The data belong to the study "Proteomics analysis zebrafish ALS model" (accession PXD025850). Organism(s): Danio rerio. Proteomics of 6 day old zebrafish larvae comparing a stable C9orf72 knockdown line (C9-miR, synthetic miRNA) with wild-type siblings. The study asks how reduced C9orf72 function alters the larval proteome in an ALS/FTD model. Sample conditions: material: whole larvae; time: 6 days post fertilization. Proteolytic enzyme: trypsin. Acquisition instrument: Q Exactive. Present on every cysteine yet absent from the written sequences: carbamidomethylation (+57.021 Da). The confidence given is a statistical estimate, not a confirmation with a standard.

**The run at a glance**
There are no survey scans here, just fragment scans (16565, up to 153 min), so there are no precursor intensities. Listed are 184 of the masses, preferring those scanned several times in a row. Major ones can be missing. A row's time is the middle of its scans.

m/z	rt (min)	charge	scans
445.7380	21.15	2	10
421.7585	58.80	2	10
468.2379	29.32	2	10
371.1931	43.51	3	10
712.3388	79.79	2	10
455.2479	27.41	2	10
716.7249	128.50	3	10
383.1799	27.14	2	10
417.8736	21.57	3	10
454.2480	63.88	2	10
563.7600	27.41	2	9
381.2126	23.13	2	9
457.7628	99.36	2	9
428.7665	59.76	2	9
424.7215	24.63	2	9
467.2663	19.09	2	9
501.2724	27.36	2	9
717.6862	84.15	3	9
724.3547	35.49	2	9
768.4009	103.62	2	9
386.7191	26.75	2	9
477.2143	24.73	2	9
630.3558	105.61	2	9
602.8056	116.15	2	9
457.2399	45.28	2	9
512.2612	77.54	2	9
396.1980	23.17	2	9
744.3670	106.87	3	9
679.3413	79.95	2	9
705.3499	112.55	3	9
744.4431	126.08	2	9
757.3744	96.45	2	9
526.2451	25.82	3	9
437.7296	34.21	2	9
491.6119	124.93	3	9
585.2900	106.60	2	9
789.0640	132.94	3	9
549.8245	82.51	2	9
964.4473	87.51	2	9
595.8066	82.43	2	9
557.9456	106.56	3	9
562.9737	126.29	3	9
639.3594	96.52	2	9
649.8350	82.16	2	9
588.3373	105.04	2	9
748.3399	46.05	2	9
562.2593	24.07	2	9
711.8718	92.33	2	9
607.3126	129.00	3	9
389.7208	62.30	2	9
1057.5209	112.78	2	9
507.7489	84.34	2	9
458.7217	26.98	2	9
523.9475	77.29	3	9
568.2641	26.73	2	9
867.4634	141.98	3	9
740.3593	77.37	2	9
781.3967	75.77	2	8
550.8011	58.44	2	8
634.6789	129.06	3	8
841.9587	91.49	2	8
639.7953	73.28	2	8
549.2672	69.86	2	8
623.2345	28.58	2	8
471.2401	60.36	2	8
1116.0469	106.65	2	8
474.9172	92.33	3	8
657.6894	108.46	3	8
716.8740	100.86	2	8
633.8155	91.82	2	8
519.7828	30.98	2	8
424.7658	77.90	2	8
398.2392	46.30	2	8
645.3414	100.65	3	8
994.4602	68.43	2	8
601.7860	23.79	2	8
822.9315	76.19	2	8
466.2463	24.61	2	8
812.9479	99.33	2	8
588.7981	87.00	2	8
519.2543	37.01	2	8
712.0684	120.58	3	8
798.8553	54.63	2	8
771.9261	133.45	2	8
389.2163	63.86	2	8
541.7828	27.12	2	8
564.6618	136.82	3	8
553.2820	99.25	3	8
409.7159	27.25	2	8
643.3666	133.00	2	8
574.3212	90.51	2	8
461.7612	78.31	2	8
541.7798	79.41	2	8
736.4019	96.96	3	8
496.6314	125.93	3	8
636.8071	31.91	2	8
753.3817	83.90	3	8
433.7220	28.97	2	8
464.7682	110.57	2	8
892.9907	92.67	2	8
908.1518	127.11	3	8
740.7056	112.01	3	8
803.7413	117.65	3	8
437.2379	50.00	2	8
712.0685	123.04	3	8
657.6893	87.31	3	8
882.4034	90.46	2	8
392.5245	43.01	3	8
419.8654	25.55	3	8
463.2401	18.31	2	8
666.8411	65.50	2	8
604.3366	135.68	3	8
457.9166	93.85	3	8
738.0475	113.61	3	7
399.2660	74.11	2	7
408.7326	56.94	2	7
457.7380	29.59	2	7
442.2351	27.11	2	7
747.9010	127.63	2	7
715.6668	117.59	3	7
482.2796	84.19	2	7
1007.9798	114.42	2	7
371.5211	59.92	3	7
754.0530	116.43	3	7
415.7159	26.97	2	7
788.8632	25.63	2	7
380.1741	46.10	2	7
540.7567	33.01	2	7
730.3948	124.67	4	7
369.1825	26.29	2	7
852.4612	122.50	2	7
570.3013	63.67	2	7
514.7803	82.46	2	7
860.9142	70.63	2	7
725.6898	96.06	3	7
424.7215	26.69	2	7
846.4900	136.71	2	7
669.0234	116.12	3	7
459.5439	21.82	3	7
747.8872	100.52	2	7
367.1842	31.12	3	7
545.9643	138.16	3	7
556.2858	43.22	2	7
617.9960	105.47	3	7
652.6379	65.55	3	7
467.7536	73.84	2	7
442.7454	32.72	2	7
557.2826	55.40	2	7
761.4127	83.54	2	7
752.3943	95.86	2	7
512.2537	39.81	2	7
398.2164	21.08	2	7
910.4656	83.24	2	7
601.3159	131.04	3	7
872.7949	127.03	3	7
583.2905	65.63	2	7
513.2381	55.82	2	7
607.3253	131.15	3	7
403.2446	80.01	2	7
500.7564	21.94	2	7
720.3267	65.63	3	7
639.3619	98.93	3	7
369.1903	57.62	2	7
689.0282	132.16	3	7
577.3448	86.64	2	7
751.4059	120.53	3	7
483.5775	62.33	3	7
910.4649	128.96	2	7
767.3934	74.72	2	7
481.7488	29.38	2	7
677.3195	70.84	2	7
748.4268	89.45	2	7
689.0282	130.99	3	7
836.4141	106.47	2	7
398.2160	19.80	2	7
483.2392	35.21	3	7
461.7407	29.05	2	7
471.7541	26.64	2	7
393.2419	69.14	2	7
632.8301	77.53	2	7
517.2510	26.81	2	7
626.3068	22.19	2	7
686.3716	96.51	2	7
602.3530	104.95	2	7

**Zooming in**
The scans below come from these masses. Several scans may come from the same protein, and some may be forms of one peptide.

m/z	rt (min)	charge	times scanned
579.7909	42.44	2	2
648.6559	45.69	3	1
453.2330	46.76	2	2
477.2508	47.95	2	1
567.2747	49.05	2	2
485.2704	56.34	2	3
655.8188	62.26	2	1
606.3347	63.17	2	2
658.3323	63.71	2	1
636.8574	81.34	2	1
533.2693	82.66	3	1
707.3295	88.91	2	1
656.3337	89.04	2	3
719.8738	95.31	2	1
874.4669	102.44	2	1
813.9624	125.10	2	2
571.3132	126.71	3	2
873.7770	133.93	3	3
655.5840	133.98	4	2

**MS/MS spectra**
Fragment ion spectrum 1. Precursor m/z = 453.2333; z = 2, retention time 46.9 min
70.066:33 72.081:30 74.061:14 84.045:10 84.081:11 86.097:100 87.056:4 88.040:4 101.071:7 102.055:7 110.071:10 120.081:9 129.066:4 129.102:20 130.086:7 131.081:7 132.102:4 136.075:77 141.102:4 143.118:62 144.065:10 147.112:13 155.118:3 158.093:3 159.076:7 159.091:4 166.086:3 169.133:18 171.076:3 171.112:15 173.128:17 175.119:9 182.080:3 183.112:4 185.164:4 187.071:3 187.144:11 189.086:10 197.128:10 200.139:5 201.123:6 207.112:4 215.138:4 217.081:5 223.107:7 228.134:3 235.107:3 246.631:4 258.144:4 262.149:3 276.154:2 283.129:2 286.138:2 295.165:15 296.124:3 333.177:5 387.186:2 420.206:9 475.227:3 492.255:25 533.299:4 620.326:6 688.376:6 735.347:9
Fragment matches:
- y_1+, 147.112
- y_2+, 276.154
- y_3+, 333.177
- y_4+, 420.206
- y_5+, 533.299
- y_6+, 620.326
- y_7+, 735.347
- b_2+, 171.112
- b_3+, 286.138
- y_1-H2O+, 129.102
- y_1-NH3+, 130.086
- a_2+, 143.118
- a_3+, 258.144
- int(LSGE), 387.186
- immonium E-H2O, 84.045
- immonium K-NH3, 84.081
- immonium L/I, 86.097
- immonium D, 88.040
- immonium E, 102.055
ID: GLDSLSGEK (0.99)
Source protein: Ryanodine receptor 3 isoform X1 (ryr3, A0A8M3ALN1)

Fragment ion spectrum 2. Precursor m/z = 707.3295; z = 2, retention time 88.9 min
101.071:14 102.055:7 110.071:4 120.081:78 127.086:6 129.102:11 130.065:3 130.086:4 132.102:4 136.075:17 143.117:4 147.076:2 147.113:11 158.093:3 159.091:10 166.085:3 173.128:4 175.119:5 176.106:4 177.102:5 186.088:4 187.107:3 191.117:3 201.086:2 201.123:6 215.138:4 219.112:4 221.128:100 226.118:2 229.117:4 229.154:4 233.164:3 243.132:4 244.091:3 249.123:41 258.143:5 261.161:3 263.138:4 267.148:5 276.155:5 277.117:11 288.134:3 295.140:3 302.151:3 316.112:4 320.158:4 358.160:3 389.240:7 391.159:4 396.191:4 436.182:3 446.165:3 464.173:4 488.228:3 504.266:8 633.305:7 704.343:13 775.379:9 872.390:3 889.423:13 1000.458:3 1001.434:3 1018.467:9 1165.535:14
Fragment matches:
- y_1+, 147.113
- y_2+, 276.155
- y_3+, 389.240
- y_4+, 504.266
- y_5+, 633.305
- y_6+, 704.343
- y_7+, 775.379
- y_8+, 889.423
- y_9+, 1018.467
- y_10+, 1165.535
- b_2+, 249.123
- b_3+, 396.191
- y_1-H2O+, 129.102
- y_1-NH3+, 130.086
- y_2-H2O+, 258.143
- y_8-NH3+, 872.390
- y_9-H2O+, 1000.458
- y_9-NH3+, 1001.434
- a_2+, 221.128
- int(NA-CO), 158.093
- int(NA), 186.088
- int(AE), 201.086
- int(DL-CO), 201.123
- int(LE-CO), 215.138
- int(DL), 229.117
- int(LE), 243.132
- int(EN), 244.091
- int(FE), 277.117
- int(AED), 316.112
- int(EDL), 358.160
- int(FEN), 391.159
- immonium E, 102.055
- immonium F, 120.081
ID: TFFENAAEDLEK (0.99)
Source protein: Ryanodine receptor 3 isoform X1 (ryr3, A0A8M3ALN1)

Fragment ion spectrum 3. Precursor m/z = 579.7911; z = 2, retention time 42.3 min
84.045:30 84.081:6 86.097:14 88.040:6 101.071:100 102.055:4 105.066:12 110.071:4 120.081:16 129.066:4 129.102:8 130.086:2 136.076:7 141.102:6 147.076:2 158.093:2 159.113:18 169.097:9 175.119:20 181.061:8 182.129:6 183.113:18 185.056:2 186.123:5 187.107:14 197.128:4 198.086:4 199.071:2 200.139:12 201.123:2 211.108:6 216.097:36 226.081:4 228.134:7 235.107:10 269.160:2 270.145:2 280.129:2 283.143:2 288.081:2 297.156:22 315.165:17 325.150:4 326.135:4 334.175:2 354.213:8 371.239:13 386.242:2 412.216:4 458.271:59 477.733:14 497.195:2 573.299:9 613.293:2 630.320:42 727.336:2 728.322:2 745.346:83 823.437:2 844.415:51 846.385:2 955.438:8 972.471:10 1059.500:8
Fragment matches:
- y_1+, 175.119
- y_3+, 371.239
- y_4+, 458.271
- y_5+, 573.299
- y_6+, 630.320
- y_7+, 745.346
- y_8+, 844.415
- y_9+, 972.471
- y_10+, 1059.500
- b_2+, 187.107
- b_3+, 315.165
- y_1-NH3+, 158.093
- y_3-NH3+, 354.213
- y_6-NH3+, 613.293
- y_7-H2O+, 727.336
- y_7-NH3+, 728.322
- y_9-NH3+, 955.438
- y_9-H2O++, 477.733
- b_2-H2O+, 169.097
- b_3-H2O+, 297.156
- a_2+, 159.113
- int(PV), 197.128
- int(SQ-H2O), 198.086
- int(QV-CO), 200.139
- int(SQ), 216.097
- int(QV), 228.134
- int(DGD), 288.081
- immonium Q-NH3, 84.045
- immonium D, 88.040
- immonium Q, 101.071
ID: VSQVDGDSPVR (0.99)
Source protein: Coatomer subunit delta (arcn1a, Q7ZW27)

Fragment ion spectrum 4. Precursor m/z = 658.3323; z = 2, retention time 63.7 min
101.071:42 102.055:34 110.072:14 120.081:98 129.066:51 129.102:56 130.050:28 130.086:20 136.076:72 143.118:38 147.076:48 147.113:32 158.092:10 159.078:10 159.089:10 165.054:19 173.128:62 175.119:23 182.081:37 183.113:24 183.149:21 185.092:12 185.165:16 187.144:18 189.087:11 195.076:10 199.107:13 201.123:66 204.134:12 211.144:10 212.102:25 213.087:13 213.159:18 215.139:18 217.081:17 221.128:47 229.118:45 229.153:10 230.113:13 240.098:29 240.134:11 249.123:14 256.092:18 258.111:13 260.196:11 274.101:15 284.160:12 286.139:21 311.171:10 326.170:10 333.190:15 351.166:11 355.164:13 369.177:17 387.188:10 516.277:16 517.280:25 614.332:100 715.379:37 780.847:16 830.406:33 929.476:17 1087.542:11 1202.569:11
Fragment matches:
- y_1+, 147.113
- y_2+, 260.196
- y_4+, 517.280
- y_5+, 614.332
- y_6+, 715.379
- y_7+, 830.406
- y_8+, 929.476
- y_10+, 1087.542
- y_11+, 1202.569
- b_2+, 229.118
- b_3+, 286.139
- b_4+, 387.188
- y_1-H2O+, 129.102
- y_1-NH3+, 130.086
- b_4-H2O+, 369.177
- a_2+, 201.123
- int(DGT-H2O), 256.092
- int(DGT), 274.101
ID: IDGTVDTPPCLK (0.99)
Source protein: Ryanodine receptor 3 isoform X1 (ryr3, A0A8M3ALN1)

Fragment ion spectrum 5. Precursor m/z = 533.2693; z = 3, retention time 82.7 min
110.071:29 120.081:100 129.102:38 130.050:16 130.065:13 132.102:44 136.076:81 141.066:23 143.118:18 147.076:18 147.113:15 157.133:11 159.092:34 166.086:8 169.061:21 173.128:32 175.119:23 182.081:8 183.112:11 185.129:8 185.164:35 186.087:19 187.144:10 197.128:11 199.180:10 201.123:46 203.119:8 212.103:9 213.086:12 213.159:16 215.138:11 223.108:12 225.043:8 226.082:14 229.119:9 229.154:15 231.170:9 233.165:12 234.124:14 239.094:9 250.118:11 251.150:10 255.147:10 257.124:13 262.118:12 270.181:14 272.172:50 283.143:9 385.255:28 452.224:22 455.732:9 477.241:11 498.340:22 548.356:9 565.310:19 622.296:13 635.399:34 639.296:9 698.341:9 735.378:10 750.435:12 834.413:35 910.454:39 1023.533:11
Fragment matches:
- y_1+, 175.119
- y_2+, 272.172
- y_3+, 385.255
- y_4+, 498.340
- y_5+, 635.399
- y_7+, 910.454
- y_7++, 455.732
- y_8+, 1023.533
- b_2+, 186.087
- y_2-NH3+, 255.147
- y_11-NH3++, 698.341
- b_2-NH3+, 169.061
- immonium H, 110.071
- immonium F, 120.081
ID: ANQNFICDHLLPR (0.99)
Source protein: Ryanodine receptor 3 isoform X1 (ryr3, A0A8M3ALN1)

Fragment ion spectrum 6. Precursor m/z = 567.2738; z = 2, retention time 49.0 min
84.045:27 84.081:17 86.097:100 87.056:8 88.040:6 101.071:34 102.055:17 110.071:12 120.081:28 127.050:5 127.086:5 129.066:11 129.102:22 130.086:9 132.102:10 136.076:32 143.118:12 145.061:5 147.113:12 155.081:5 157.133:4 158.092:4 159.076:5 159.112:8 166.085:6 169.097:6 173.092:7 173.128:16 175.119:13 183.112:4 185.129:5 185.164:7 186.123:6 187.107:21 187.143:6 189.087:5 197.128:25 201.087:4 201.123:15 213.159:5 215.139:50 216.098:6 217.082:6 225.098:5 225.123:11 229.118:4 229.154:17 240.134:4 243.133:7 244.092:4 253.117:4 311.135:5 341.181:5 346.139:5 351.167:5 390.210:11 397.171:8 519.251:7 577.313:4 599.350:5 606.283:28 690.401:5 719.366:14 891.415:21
Fragment matches:
- y_1+, 175.119
- y_4+, 390.210
- y_5+, 519.251
- y_6+, 606.283
- y_7+, 719.366
- y_9+, 891.415
- b_2+, 243.133
- y_1-NH3+, 158.092
- b_2-H2O+, 225.123
- b_4-H2O+, 397.171
- a_1+, 102.055
- a_2+, 215.139
- int(SGA), 216.098
- immonium E-H2O, 84.045
- immonium L/I, 86.097
- immonium D, 88.040
ID: EIGDISESGAR (0.99)
Source protein: Ryanodine receptor 3 isoform X1 (ryr3, A0A8M3ALN1)

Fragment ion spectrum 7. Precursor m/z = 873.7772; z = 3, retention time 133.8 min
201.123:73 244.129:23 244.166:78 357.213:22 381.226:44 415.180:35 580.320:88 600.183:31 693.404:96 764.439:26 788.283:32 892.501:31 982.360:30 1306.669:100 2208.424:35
Fragment matches:
- y_2+, 244.166
- y_3+, 381.226
- y_6+, 580.320
- y_7+, 693.404
- y_8+, 764.439
- y_9+, 892.501
- y_13+, 1306.669
- b_2+, 201.123
- b_4+, 357.213
- int(SVG), 244.129
- int(GLED), 415.180
ID: LSVGLEDEEDIIADLDQALGAAHPK (0.90)
Source protein: Cystathionine gamma-lyase (cth, F1QPF7)

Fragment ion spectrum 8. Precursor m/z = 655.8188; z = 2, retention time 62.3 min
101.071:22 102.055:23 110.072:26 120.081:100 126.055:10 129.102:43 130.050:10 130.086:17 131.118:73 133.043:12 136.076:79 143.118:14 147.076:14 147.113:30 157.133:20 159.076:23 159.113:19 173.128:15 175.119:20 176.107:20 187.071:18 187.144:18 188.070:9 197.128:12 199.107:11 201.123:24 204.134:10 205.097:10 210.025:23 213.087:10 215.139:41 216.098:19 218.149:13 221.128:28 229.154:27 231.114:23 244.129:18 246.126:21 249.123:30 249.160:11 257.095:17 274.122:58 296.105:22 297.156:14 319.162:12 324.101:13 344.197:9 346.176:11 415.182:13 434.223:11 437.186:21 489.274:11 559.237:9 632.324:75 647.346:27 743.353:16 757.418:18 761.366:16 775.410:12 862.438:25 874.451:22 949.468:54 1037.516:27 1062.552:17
Fragment matches:
- y_1+, 147.113
- y_2+, 218.149
- y_4+, 434.223
- y_6+, 632.324
- y_7+, 761.366
- y_8+, 874.451
- y_9+, 1037.516
- b_2+, 274.122
- b_3+, 437.186
- y_1-H2O+, 129.102
- y_1-NH3+, 130.086
- y_2-NH3+, 201.123
- y_7-H2O+, 743.353
- a_2+, 246.126
- int(EPTS), 415.182
- immonium E, 102.055
- immonium C(cam), 133.043
- immonium Y, 136.076
ID: LCYLEPTSEAK (0.99)
Source protein: Ryanodine receptor 3 isoform X1 (ryr3, A0A8M3ALN1)

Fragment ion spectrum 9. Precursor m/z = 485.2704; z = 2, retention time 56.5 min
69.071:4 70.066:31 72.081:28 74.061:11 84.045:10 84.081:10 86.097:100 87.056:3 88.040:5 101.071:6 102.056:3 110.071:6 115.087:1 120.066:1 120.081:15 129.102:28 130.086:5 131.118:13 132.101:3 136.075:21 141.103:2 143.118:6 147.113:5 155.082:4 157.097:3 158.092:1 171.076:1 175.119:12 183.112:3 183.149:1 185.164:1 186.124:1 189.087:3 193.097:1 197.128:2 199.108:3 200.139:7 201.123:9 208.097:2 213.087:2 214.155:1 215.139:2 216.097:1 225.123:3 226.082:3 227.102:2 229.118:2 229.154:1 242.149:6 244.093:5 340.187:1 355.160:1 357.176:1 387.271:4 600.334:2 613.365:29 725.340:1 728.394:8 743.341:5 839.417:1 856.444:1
Fragment matches:
- y_1+, 175.119
- y_3+, 387.271
- y_5+, 613.365
- y_6+, 728.394
- y_7+, 856.444
- b_2+, 242.149
- b_3+, 357.176
- y_1-NH3+, 158.092
- y_7-NH3+, 839.417
- b_2-NH3+, 225.123
- a_2+, 214.155
- int(PE-CO), 199.108
- int(DP), 213.087
- int(QD-CO), 216.097
- int(PE), 227.102
- int(QD), 244.093
- int(PEL), 340.187
- immonium P, 70.066
- immonium V, 72.081
- immonium E-H2O, 84.045
- immonium L/I, 86.097
- immonium D, 88.040
- immonium Q, 101.071
- immonium E, 102.056
ID: IQDPELVR (0.99)
Source protein: Ryanodine receptor 3 isoform X1 (ryr3, A0A8M3ALN1)

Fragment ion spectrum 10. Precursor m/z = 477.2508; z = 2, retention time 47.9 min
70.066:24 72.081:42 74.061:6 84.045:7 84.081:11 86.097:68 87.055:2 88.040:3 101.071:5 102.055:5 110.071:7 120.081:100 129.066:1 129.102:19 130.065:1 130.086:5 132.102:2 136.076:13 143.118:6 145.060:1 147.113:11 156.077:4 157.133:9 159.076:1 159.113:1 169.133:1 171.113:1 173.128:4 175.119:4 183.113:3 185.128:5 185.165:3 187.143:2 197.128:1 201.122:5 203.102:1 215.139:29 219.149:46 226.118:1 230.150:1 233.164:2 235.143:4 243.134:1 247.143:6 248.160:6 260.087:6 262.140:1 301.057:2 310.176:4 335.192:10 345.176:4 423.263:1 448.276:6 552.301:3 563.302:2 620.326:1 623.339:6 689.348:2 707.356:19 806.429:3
Fragment matches:
- y_1+, 147.113
- y_2+, 248.160
- y_3+, 335.192
- y_4+, 448.276
- y_5+, 563.302
- y_6+, 620.326
- y_7+, 707.356
- y_8+, 806.429
- b_2+, 247.143
- y_1-H2O+, 129.102
- y_1-NH3+, 130.086
- y_2-H2O+, 230.150
- y_7-H2O+, 689.348
- y_7-H2O++, 345.176
- a_2+, 219.149
- int(SG), 145.060
- int(IS-CO), 173.128
- int(IS-H2O), 183.113
- int(IS), 201.122
- int(SGD), 260.087
- immonium V, 72.081
- immonium T, 74.061
- immonium K-NH3, 84.081
- immonium L/I, 86.097
- immonium D, 88.040
- immonium F, 120.081
ID: FVSGDISTK (0.99)
Source protein: Propionyl-CoA carboxylase alpha chain, mitochondrial (pcca, Q6DGE2)

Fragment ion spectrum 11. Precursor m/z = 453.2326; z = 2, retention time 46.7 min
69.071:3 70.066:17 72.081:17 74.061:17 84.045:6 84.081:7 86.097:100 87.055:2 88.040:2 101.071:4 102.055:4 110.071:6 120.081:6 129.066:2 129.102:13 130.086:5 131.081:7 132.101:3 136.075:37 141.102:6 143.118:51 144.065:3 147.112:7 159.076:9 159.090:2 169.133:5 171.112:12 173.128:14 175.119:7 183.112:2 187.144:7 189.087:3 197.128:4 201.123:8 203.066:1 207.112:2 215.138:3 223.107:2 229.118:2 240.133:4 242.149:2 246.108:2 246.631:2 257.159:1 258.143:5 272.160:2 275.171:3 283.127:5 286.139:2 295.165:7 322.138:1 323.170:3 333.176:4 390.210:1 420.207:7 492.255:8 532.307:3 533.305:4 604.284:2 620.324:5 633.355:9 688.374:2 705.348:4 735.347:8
Same precursor as scan 1 and at about the same time. The peaks in common include that scan's b_2+, b_3+, y_1+, y_3+, y_4+, y_6+ and y_7+.
Fragment matches:
- y_1+, 147.112
- y_3+, 333.176
- y_4+, 420.207
- y_6+, 620.324
- y_7+, 735.347
- b_2+, 171.112
- b_3+, 286.139
- y_1-H2O+, 129.102
- y_1-NH3+, 130.086
- a_2+, 143.118
- a_3+, 258.143
- int(SL-CO), 173.128
- int(SL-H2O), 183.112
- int(SL), 201.123
- int(DS), 203.066
- int(LD), 229.118
- immonium E-H2O, 84.045
- immonium K-NH3, 84.081
- immonium L/I, 86.097
- immonium D, 88.040
- immonium E, 102.055
ID: GLDSLSGEK (0.98)
Source protein: Ryanodine receptor 3 isoform X1 (ryr3, A0A8M3ALN1)

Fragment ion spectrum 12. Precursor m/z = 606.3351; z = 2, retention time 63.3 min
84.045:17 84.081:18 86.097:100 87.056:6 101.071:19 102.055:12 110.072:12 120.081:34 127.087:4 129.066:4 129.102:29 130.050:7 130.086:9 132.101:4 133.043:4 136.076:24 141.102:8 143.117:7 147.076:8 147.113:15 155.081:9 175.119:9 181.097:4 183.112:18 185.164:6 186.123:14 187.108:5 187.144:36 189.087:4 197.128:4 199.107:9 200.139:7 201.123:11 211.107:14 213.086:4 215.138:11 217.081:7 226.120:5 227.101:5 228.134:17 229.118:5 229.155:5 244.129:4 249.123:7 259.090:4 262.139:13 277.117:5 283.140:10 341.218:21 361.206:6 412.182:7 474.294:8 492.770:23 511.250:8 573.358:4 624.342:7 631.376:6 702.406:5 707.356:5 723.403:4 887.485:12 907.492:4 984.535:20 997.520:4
Fragment matches:
- y_1+, 147.113
- y_2+, 262.139
- y_3+, 361.206
- y_4+, 474.294
- y_5+, 573.358
- y_6+, 702.406
- y_8+, 887.485
- y_9+, 984.535
- y_9++, 492.770
- b_2+, 228.134
- y_1-H2O+, 129.102
- y_1-NH3+, 130.086
- y_2-H2O+, 244.129
- b_2-NH3+, 211.107
- a_2+, 200.139
- int(PGQ), 283.140
- int(PGQE), 412.182
- int(PGQEV), 511.250
- immonium E-H2O, 84.045
- immonium K-NH3, 84.081
- immonium L/I, 86.097
- immonium N, 87.056
- immonium Q, 101.071
- immonium E, 102.055
ID: LNPGQEVLVDK (0.99)
Source protein: Ryanodine receptor 3 isoform X1 (ryr3, A0A8M3ALN1)

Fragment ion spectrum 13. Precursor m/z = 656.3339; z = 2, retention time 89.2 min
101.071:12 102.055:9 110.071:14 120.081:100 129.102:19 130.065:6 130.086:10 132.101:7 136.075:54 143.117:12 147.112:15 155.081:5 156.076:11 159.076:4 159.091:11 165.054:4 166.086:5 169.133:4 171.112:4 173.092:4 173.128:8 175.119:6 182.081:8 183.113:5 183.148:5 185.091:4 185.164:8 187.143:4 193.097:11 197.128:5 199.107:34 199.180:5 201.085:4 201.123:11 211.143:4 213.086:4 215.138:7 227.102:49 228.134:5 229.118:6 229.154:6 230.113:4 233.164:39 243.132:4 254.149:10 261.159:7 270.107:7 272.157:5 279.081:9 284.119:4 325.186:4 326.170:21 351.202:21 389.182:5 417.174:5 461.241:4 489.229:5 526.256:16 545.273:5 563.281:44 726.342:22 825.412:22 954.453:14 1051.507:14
Fragment matches:
- y_1+, 147.112
- y_3+, 351.202
- y_5+, 563.281
- y_6+, 726.342
- y_7+, 825.412
- y_8+, 954.453
- y_9+, 1051.507
- y_9++, 526.256
- b_2+, 261.159
- y_1-H2O+, 129.102
- y_1-NH3+, 130.086
- y_5-H2O+, 545.273
- a_2+, 233.164
- int(LP-CO), 183.148
- int(PD-CO), 185.091
- int(PE-CO), 199.107
- int(EV-CO), 201.123
- int(LP), 211.143
- int(PD), 213.086
- int(PE), 227.102
- int(EV), 229.118
- int(PDG), 270.107
- int(PEV), 326.170
- int(PDGF), 417.174
- int(PEVY), 489.229
- immonium E, 102.055
- immonium F, 120.081
- immonium Y, 136.075
ID: FLPEVYPDGFK (0.99)
Source protein: Propionyl-CoA carboxylase alpha chain, mitochondrial (pcca, Q6DGE2)

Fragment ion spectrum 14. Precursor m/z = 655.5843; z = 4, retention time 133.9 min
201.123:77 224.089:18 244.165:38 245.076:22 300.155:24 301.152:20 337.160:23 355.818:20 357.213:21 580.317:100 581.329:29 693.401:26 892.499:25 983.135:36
Same neutral mass as scan 7, in a different charge state and at about the same time. Shared peaks include scan 7's b_2+, b_4+, y_2+, y_6+, y_7+ and y_9+.
Fragment matches:
- y_2+, 244.165
- y_6+, 580.317
- y_7+, 693.401
- y_9+, 892.499
- b_2+, 201.123
- b_4+, 357.213
- b_6-H2O+, 581.329
- int(ED), 245.076
- int(GLE), 300.155
- int(GAAH), 337.160
ID: LSVGLEDEEDIIADLDQALGAAHPK (0.90)
Source protein: Cystathionine gamma-lyase (cth, F1QPF7)

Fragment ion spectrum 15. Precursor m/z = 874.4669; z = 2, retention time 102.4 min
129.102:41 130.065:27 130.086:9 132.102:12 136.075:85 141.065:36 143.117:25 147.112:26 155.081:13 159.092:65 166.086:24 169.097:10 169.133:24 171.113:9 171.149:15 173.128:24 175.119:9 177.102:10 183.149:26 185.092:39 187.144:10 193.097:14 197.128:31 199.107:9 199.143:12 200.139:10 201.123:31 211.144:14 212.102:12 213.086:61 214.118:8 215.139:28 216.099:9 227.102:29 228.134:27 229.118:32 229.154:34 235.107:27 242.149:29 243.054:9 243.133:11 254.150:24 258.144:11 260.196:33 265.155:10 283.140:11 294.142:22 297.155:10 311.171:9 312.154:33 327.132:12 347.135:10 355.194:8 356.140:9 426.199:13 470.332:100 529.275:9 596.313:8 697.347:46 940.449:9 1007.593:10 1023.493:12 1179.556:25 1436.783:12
Fragment matches:
- y_1+, 147.112
- y_2+, 260.196
- y_4+, 470.332
- y_8+, 1007.593
- y_13+, 1436.783
- b_2+, 213.086
- b_3+, 312.154
- b_5+, 426.199
- y_1-H2O+, 129.102
- y_1-NH3+, 130.086
- b_3-H2O+, 294.142
- a_2+, 185.092
- int(VGG), 214.118
- int(PVG), 254.150
- int(PVGG), 311.171
- immonium Y, 136.075
ID: DPVGGSVEYQFVPILK (0.90)
Source protein: Ryanodine receptor 3 isoform X1 (ryr3, A0A8M3ALN1)

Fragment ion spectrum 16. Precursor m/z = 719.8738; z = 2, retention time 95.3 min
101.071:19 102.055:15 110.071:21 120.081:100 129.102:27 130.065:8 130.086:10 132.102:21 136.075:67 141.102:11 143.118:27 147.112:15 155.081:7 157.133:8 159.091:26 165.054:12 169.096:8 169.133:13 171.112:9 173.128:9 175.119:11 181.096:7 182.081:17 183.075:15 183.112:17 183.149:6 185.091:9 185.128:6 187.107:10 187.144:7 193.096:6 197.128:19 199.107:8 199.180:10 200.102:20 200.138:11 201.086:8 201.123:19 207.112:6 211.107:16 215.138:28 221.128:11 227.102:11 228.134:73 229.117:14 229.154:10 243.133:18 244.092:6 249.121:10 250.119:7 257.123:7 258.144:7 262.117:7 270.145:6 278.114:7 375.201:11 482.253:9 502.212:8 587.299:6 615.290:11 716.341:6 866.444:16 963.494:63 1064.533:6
Fragment matches:
- y_1+, 147.112
- y_7+, 866.444
- y_8+, 963.494
- y_8++, 482.253
- y_9+, 1064.533
- b_2+, 228.134
- b_3+, 375.201
- y_1-H2O+, 129.102
- y_1-NH3+, 130.086
- b_2-NH3+, 211.107
- a_2+, 200.138
- int(PPCF), 502.212
- int(PPCFI), 615.290
- int(PPCFIT), 716.341
- immonium F, 120.081
ID: LNFTPPCFITTK (0.90)
Source protein: Ryanodine receptor 3 isoform X1 (ryr3, A0A8M3ALN1)

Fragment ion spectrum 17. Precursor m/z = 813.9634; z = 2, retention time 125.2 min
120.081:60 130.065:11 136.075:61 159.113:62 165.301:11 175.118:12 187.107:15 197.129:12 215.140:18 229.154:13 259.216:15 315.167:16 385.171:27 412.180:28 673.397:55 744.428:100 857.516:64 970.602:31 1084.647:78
Fragment matches:
- y_1+, 175.118
- y_6+, 673.397
- y_7+, 744.428
- y_8+, 857.516
- y_9+, 970.602
- y_10+, 1084.647
- b_2+, 187.107
- b_5-H2O+, 412.180
- a_2+, 159.113
ID: SVGDAINLLASLGQIR (0.90)
Source protein: Ryanodine receptor 3 isoform X1 (ryr3, A0A8M3ALN1)

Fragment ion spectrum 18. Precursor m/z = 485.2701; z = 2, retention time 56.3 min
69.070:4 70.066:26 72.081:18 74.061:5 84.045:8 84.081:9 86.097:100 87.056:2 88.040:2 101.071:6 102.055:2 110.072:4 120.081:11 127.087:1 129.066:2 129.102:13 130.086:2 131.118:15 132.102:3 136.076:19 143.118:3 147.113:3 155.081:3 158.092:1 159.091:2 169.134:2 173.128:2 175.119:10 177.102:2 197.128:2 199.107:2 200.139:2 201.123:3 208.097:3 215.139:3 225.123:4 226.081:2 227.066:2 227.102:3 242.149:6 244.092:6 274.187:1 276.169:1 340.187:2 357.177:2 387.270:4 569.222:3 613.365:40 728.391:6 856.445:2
The same precursor as scan 9 and at about the same time. Recurring here: that scan's b_2+, b_3+, y_1+, y_3+, y_5+, y_6+ and y_7+.
Fragment matches:
- y_1+, 175.119
- y_2+, 274.187
- y_3+, 387.270
- y_5+, 613.365
- y_6+, 728.391
- y_7+, 856.445
- b_2+, 242.149
- b_3+, 357.177
- y_1-NH3+, 158.092
- b_2-NH3+, 225.123
- int(PE-CO), 199.107
- int(PE), 227.102
- int(QD), 244.092
- int(PEL), 340.187
- immonium P, 70.066
- immonium V, 72.081
- immonium E-H2O, 84.045
- immonium L/I, 86.097
- immonium D, 88.040
- immonium Q, 101.071
- immonium E, 102.055
ID: IQDPELVR (0.99)
Source protein: Ryanodine receptor 3 isoform X1 (ryr3, A0A8M3ALN1)

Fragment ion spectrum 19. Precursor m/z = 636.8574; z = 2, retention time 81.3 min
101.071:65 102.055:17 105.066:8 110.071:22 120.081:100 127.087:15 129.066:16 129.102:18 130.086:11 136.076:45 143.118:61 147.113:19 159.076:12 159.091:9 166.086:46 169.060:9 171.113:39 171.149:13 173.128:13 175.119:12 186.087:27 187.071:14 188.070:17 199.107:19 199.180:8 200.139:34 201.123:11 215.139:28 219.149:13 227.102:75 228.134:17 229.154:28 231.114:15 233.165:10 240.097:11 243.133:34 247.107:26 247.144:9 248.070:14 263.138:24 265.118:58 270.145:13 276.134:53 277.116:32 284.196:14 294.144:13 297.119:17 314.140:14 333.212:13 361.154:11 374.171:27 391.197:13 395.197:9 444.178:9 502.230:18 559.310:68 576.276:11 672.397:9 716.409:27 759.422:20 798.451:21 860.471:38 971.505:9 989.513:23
Fragment matches:
- y_1+, 147.113
- y_3+, 333.212
- y_5+, 559.310
- y_6+, 672.397
- y_7+, 759.422
- y_8+, 860.471
- y_9+, 989.513
- b_2+, 171.113
- b_3+, 284.196
- y_1-H2O+, 129.102
- y_1-NH3+, 130.086
- y_2-NH3+, 229.154
- y_9-H2O+, 971.505
- a_2+, 143.118
- immonium E, 102.055
ID: GLLETSLPESVK (0.99)
Source protein: Ryanodine receptor 3 isoform X1 (ryr3, A0A8M3ALN1)

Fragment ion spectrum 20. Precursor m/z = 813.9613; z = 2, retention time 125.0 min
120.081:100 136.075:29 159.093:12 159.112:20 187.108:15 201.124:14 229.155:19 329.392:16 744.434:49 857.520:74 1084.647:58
Same precursor as scan 17 and at about the same time. Shared peaks include that scan's b_2+, y_7+, y_8+ and y_10+.
Fragment matches:
- y_7+, 744.434
- y_8+, 857.520
- y_10+, 1084.647
- b_2+, 187.108
- a_2+, 159.112
- int(SL), 201.124
ID: SVGDAINLLASLGQIR (0.90)
Source protein: Ryanodine receptor 3 isoform X1 (ryr3, A0A8M3ALN1)

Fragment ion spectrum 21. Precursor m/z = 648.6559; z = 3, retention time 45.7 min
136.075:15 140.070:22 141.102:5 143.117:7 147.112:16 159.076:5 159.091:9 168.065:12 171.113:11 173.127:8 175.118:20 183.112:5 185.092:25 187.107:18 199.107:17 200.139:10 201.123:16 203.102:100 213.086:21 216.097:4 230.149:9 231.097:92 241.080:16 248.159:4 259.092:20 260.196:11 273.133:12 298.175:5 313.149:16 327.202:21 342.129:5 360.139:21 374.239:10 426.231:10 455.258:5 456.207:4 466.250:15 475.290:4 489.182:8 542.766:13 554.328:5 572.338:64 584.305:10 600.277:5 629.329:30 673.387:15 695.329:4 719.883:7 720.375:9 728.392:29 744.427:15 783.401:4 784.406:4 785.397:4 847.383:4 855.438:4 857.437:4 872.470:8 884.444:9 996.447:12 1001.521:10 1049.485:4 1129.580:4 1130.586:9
Fragment matches:
- y_1+, 147.112
- y_2+, 260.196
- y_3+, 374.239
- y_4+, 475.290
- y_5+, 572.338
- y_6+, 673.387
- y_7+, 744.427
- y_9+, 1001.521
- y_10+, 1129.580
- y_13++, 728.392
- y_15++, 857.437
- b_2+, 231.097
- b_3+, 360.139
- b_4+, 489.182
- y_5-H2O+, 554.328
- y_13-NH3++, 719.883
- y_14-NH3++, 784.406
- b_2-H2O+, 213.086
- b_3-H2O+, 342.129
- a_2+, 203.102
- int(PT-CO), 171.113
- int(PT), 199.107
- int(TN), 216.097
- int(TK), 230.149
- int(EE-H2O), 241.080
- int(EE), 259.092
- int(PTN), 313.149
- int(PTK), 327.202
- int(PTNL), 426.231
- int(PTKQ), 455.258
- int(PTKQE), 584.305
ID: TEEEPTKQEQATPTNLK (0.99)
Source protein: Ryanodine receptor 3 isoform X1 (ryr3, A0A8M3ALN1)

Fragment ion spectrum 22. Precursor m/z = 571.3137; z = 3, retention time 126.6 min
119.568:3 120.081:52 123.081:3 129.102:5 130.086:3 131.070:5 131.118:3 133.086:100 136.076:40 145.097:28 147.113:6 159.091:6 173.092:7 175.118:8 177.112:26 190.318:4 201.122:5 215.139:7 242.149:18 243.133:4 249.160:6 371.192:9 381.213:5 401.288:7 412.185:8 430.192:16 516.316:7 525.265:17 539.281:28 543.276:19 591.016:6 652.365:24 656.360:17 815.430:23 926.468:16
Fragment matches:
- y_1+, 147.113
- y_3+, 381.213
- y_5+, 539.281
- y_6+, 652.365
- y_7+, 815.430
- b_2+, 173.092
- b_5+, 430.192
- b_6+, 543.276
- b_7+, 656.360
- y_1-H2O+, 129.102
- y_1-NH3+, 130.086
- y_8-NH3+, 926.468
- b_5-H2O+, 412.185
- b_6-H2O+, 525.265
- a_2+, 145.097
- int(EI-CO), 215.139
- int(LQ), 242.149
- int(EI), 243.133
- int(AGEI), 371.192
- immonium F, 120.081
- immonium Y, 136.076
ID: TAAGEIILQYLGTSFK (0.99)
Source protein: Propionyl-CoA carboxylase alpha chain, mitochondrial (pcca, Q6DGE2)

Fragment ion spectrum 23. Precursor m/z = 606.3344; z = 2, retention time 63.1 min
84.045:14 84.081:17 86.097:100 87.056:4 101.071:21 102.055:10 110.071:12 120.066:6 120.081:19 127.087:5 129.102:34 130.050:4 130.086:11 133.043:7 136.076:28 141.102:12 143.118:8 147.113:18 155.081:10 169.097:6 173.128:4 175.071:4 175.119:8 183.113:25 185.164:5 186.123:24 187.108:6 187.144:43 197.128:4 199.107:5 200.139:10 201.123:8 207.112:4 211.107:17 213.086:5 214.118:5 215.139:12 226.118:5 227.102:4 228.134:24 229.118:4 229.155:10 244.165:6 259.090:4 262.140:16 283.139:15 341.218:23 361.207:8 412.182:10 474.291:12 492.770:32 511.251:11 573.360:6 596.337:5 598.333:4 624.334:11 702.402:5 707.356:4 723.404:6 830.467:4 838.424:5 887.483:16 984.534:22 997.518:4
Same precursor as scan 12 and at about the same time. Recurring here: that scan's y_2+, y_3+, y_4+, y_5+, y_6+, y_8+, y_9+ and y_9++.
Fragment matches:
- y_1+, 147.113
- y_2+, 262.140
- y_3+, 361.207
- y_4+, 474.291
- y_5+, 573.360
- y_6+, 702.402
- y_7+, 830.467
- y_8+, 887.483
- y_9+, 984.534
- y_9++, 492.770
- b_2+, 228.134
- y_1-H2O+, 129.102
- y_1-NH3+, 130.086
- b_2-NH3+, 211.107
- a_2+, 200.139
- int(PGQ), 283.139
- int(PGQE), 412.182
- int(PGQEV), 511.251
- int(PGQEVL), 624.334
- immonium E-H2O, 84.045
- immonium K-NH3, 84.081
- immonium L/I, 86.097
- immonium N, 87.056
- immonium Q, 101.071
- immonium E, 102.055
ID: LNPGQEVLVDK (0.99)
Source protein: Ryanodine receptor 3 isoform X1 (ryr3, A0A8M3ALN1)

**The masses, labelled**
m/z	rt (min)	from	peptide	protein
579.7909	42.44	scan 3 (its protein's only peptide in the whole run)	VSQVDGDSPVR	arcn1a (rests on one peptide)
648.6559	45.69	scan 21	TEEEPTKQEQATPTNLK	ryr3
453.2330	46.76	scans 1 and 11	GLDSLSGEK	ryr3
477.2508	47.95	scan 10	FVSGDISTK	pcca
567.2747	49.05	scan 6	EIGDISESGAR	ryr3
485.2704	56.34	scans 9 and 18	IQDPELVR	ryr3
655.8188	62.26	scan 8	LCYLEPTSEAK	ryr3
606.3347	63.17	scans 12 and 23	LNPGQEVLVDK	ryr3
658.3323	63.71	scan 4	IDGTVDTPPCLK	ryr3
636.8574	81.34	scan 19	GLLETSLPESVK	ryr3
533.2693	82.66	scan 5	ANQNFICDHLLPR	ryr3
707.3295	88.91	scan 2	TFFENAAEDLEK	ryr3
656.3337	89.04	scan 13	FLPEVYPDGFK	pcca
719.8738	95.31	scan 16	LNFTPPCFITTK	ryr3
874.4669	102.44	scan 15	DPVGGSVEYQFVPILK	ryr3
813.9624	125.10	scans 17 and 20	SVGDAINLLASLGQIR	ryr3
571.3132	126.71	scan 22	TAAGEIILQYLGTSFK	pcca
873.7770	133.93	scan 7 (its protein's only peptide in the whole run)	LSVGLEDEEDIIADLDQALGAAHPK	cth (rests on one peptide)
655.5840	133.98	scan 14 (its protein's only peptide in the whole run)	LSVGLEDEEDIIADLDQALGAAHPK	cth (rests on one peptide)

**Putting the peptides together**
- Scans 1, 2, 4, 5, 6, 8, 9, 11, 12, 15, 16, 17, 18, 19, 20, 21 and 23: 13 peptides of Ryanodine receptor 3 isoform X1 (ryr3, A0A8M3ALN1). These scans cover residues 45-55, 423-431, 617-629, 978-988, 1261-1272, 1669-1680, 1716-1731, 1805-1816, 1952-1968, 1984-1991, 2021-2036, 2964-2975 and 3122-3132 of its 4863 residues.
- Scans 10, 13 and 22: 3 peptides of Propionyl-CoA carboxylase alpha chain, mitochondrial (pcca, Q6DGE2). These scans cover residues 475-494 and 601-616 of its 709 residues.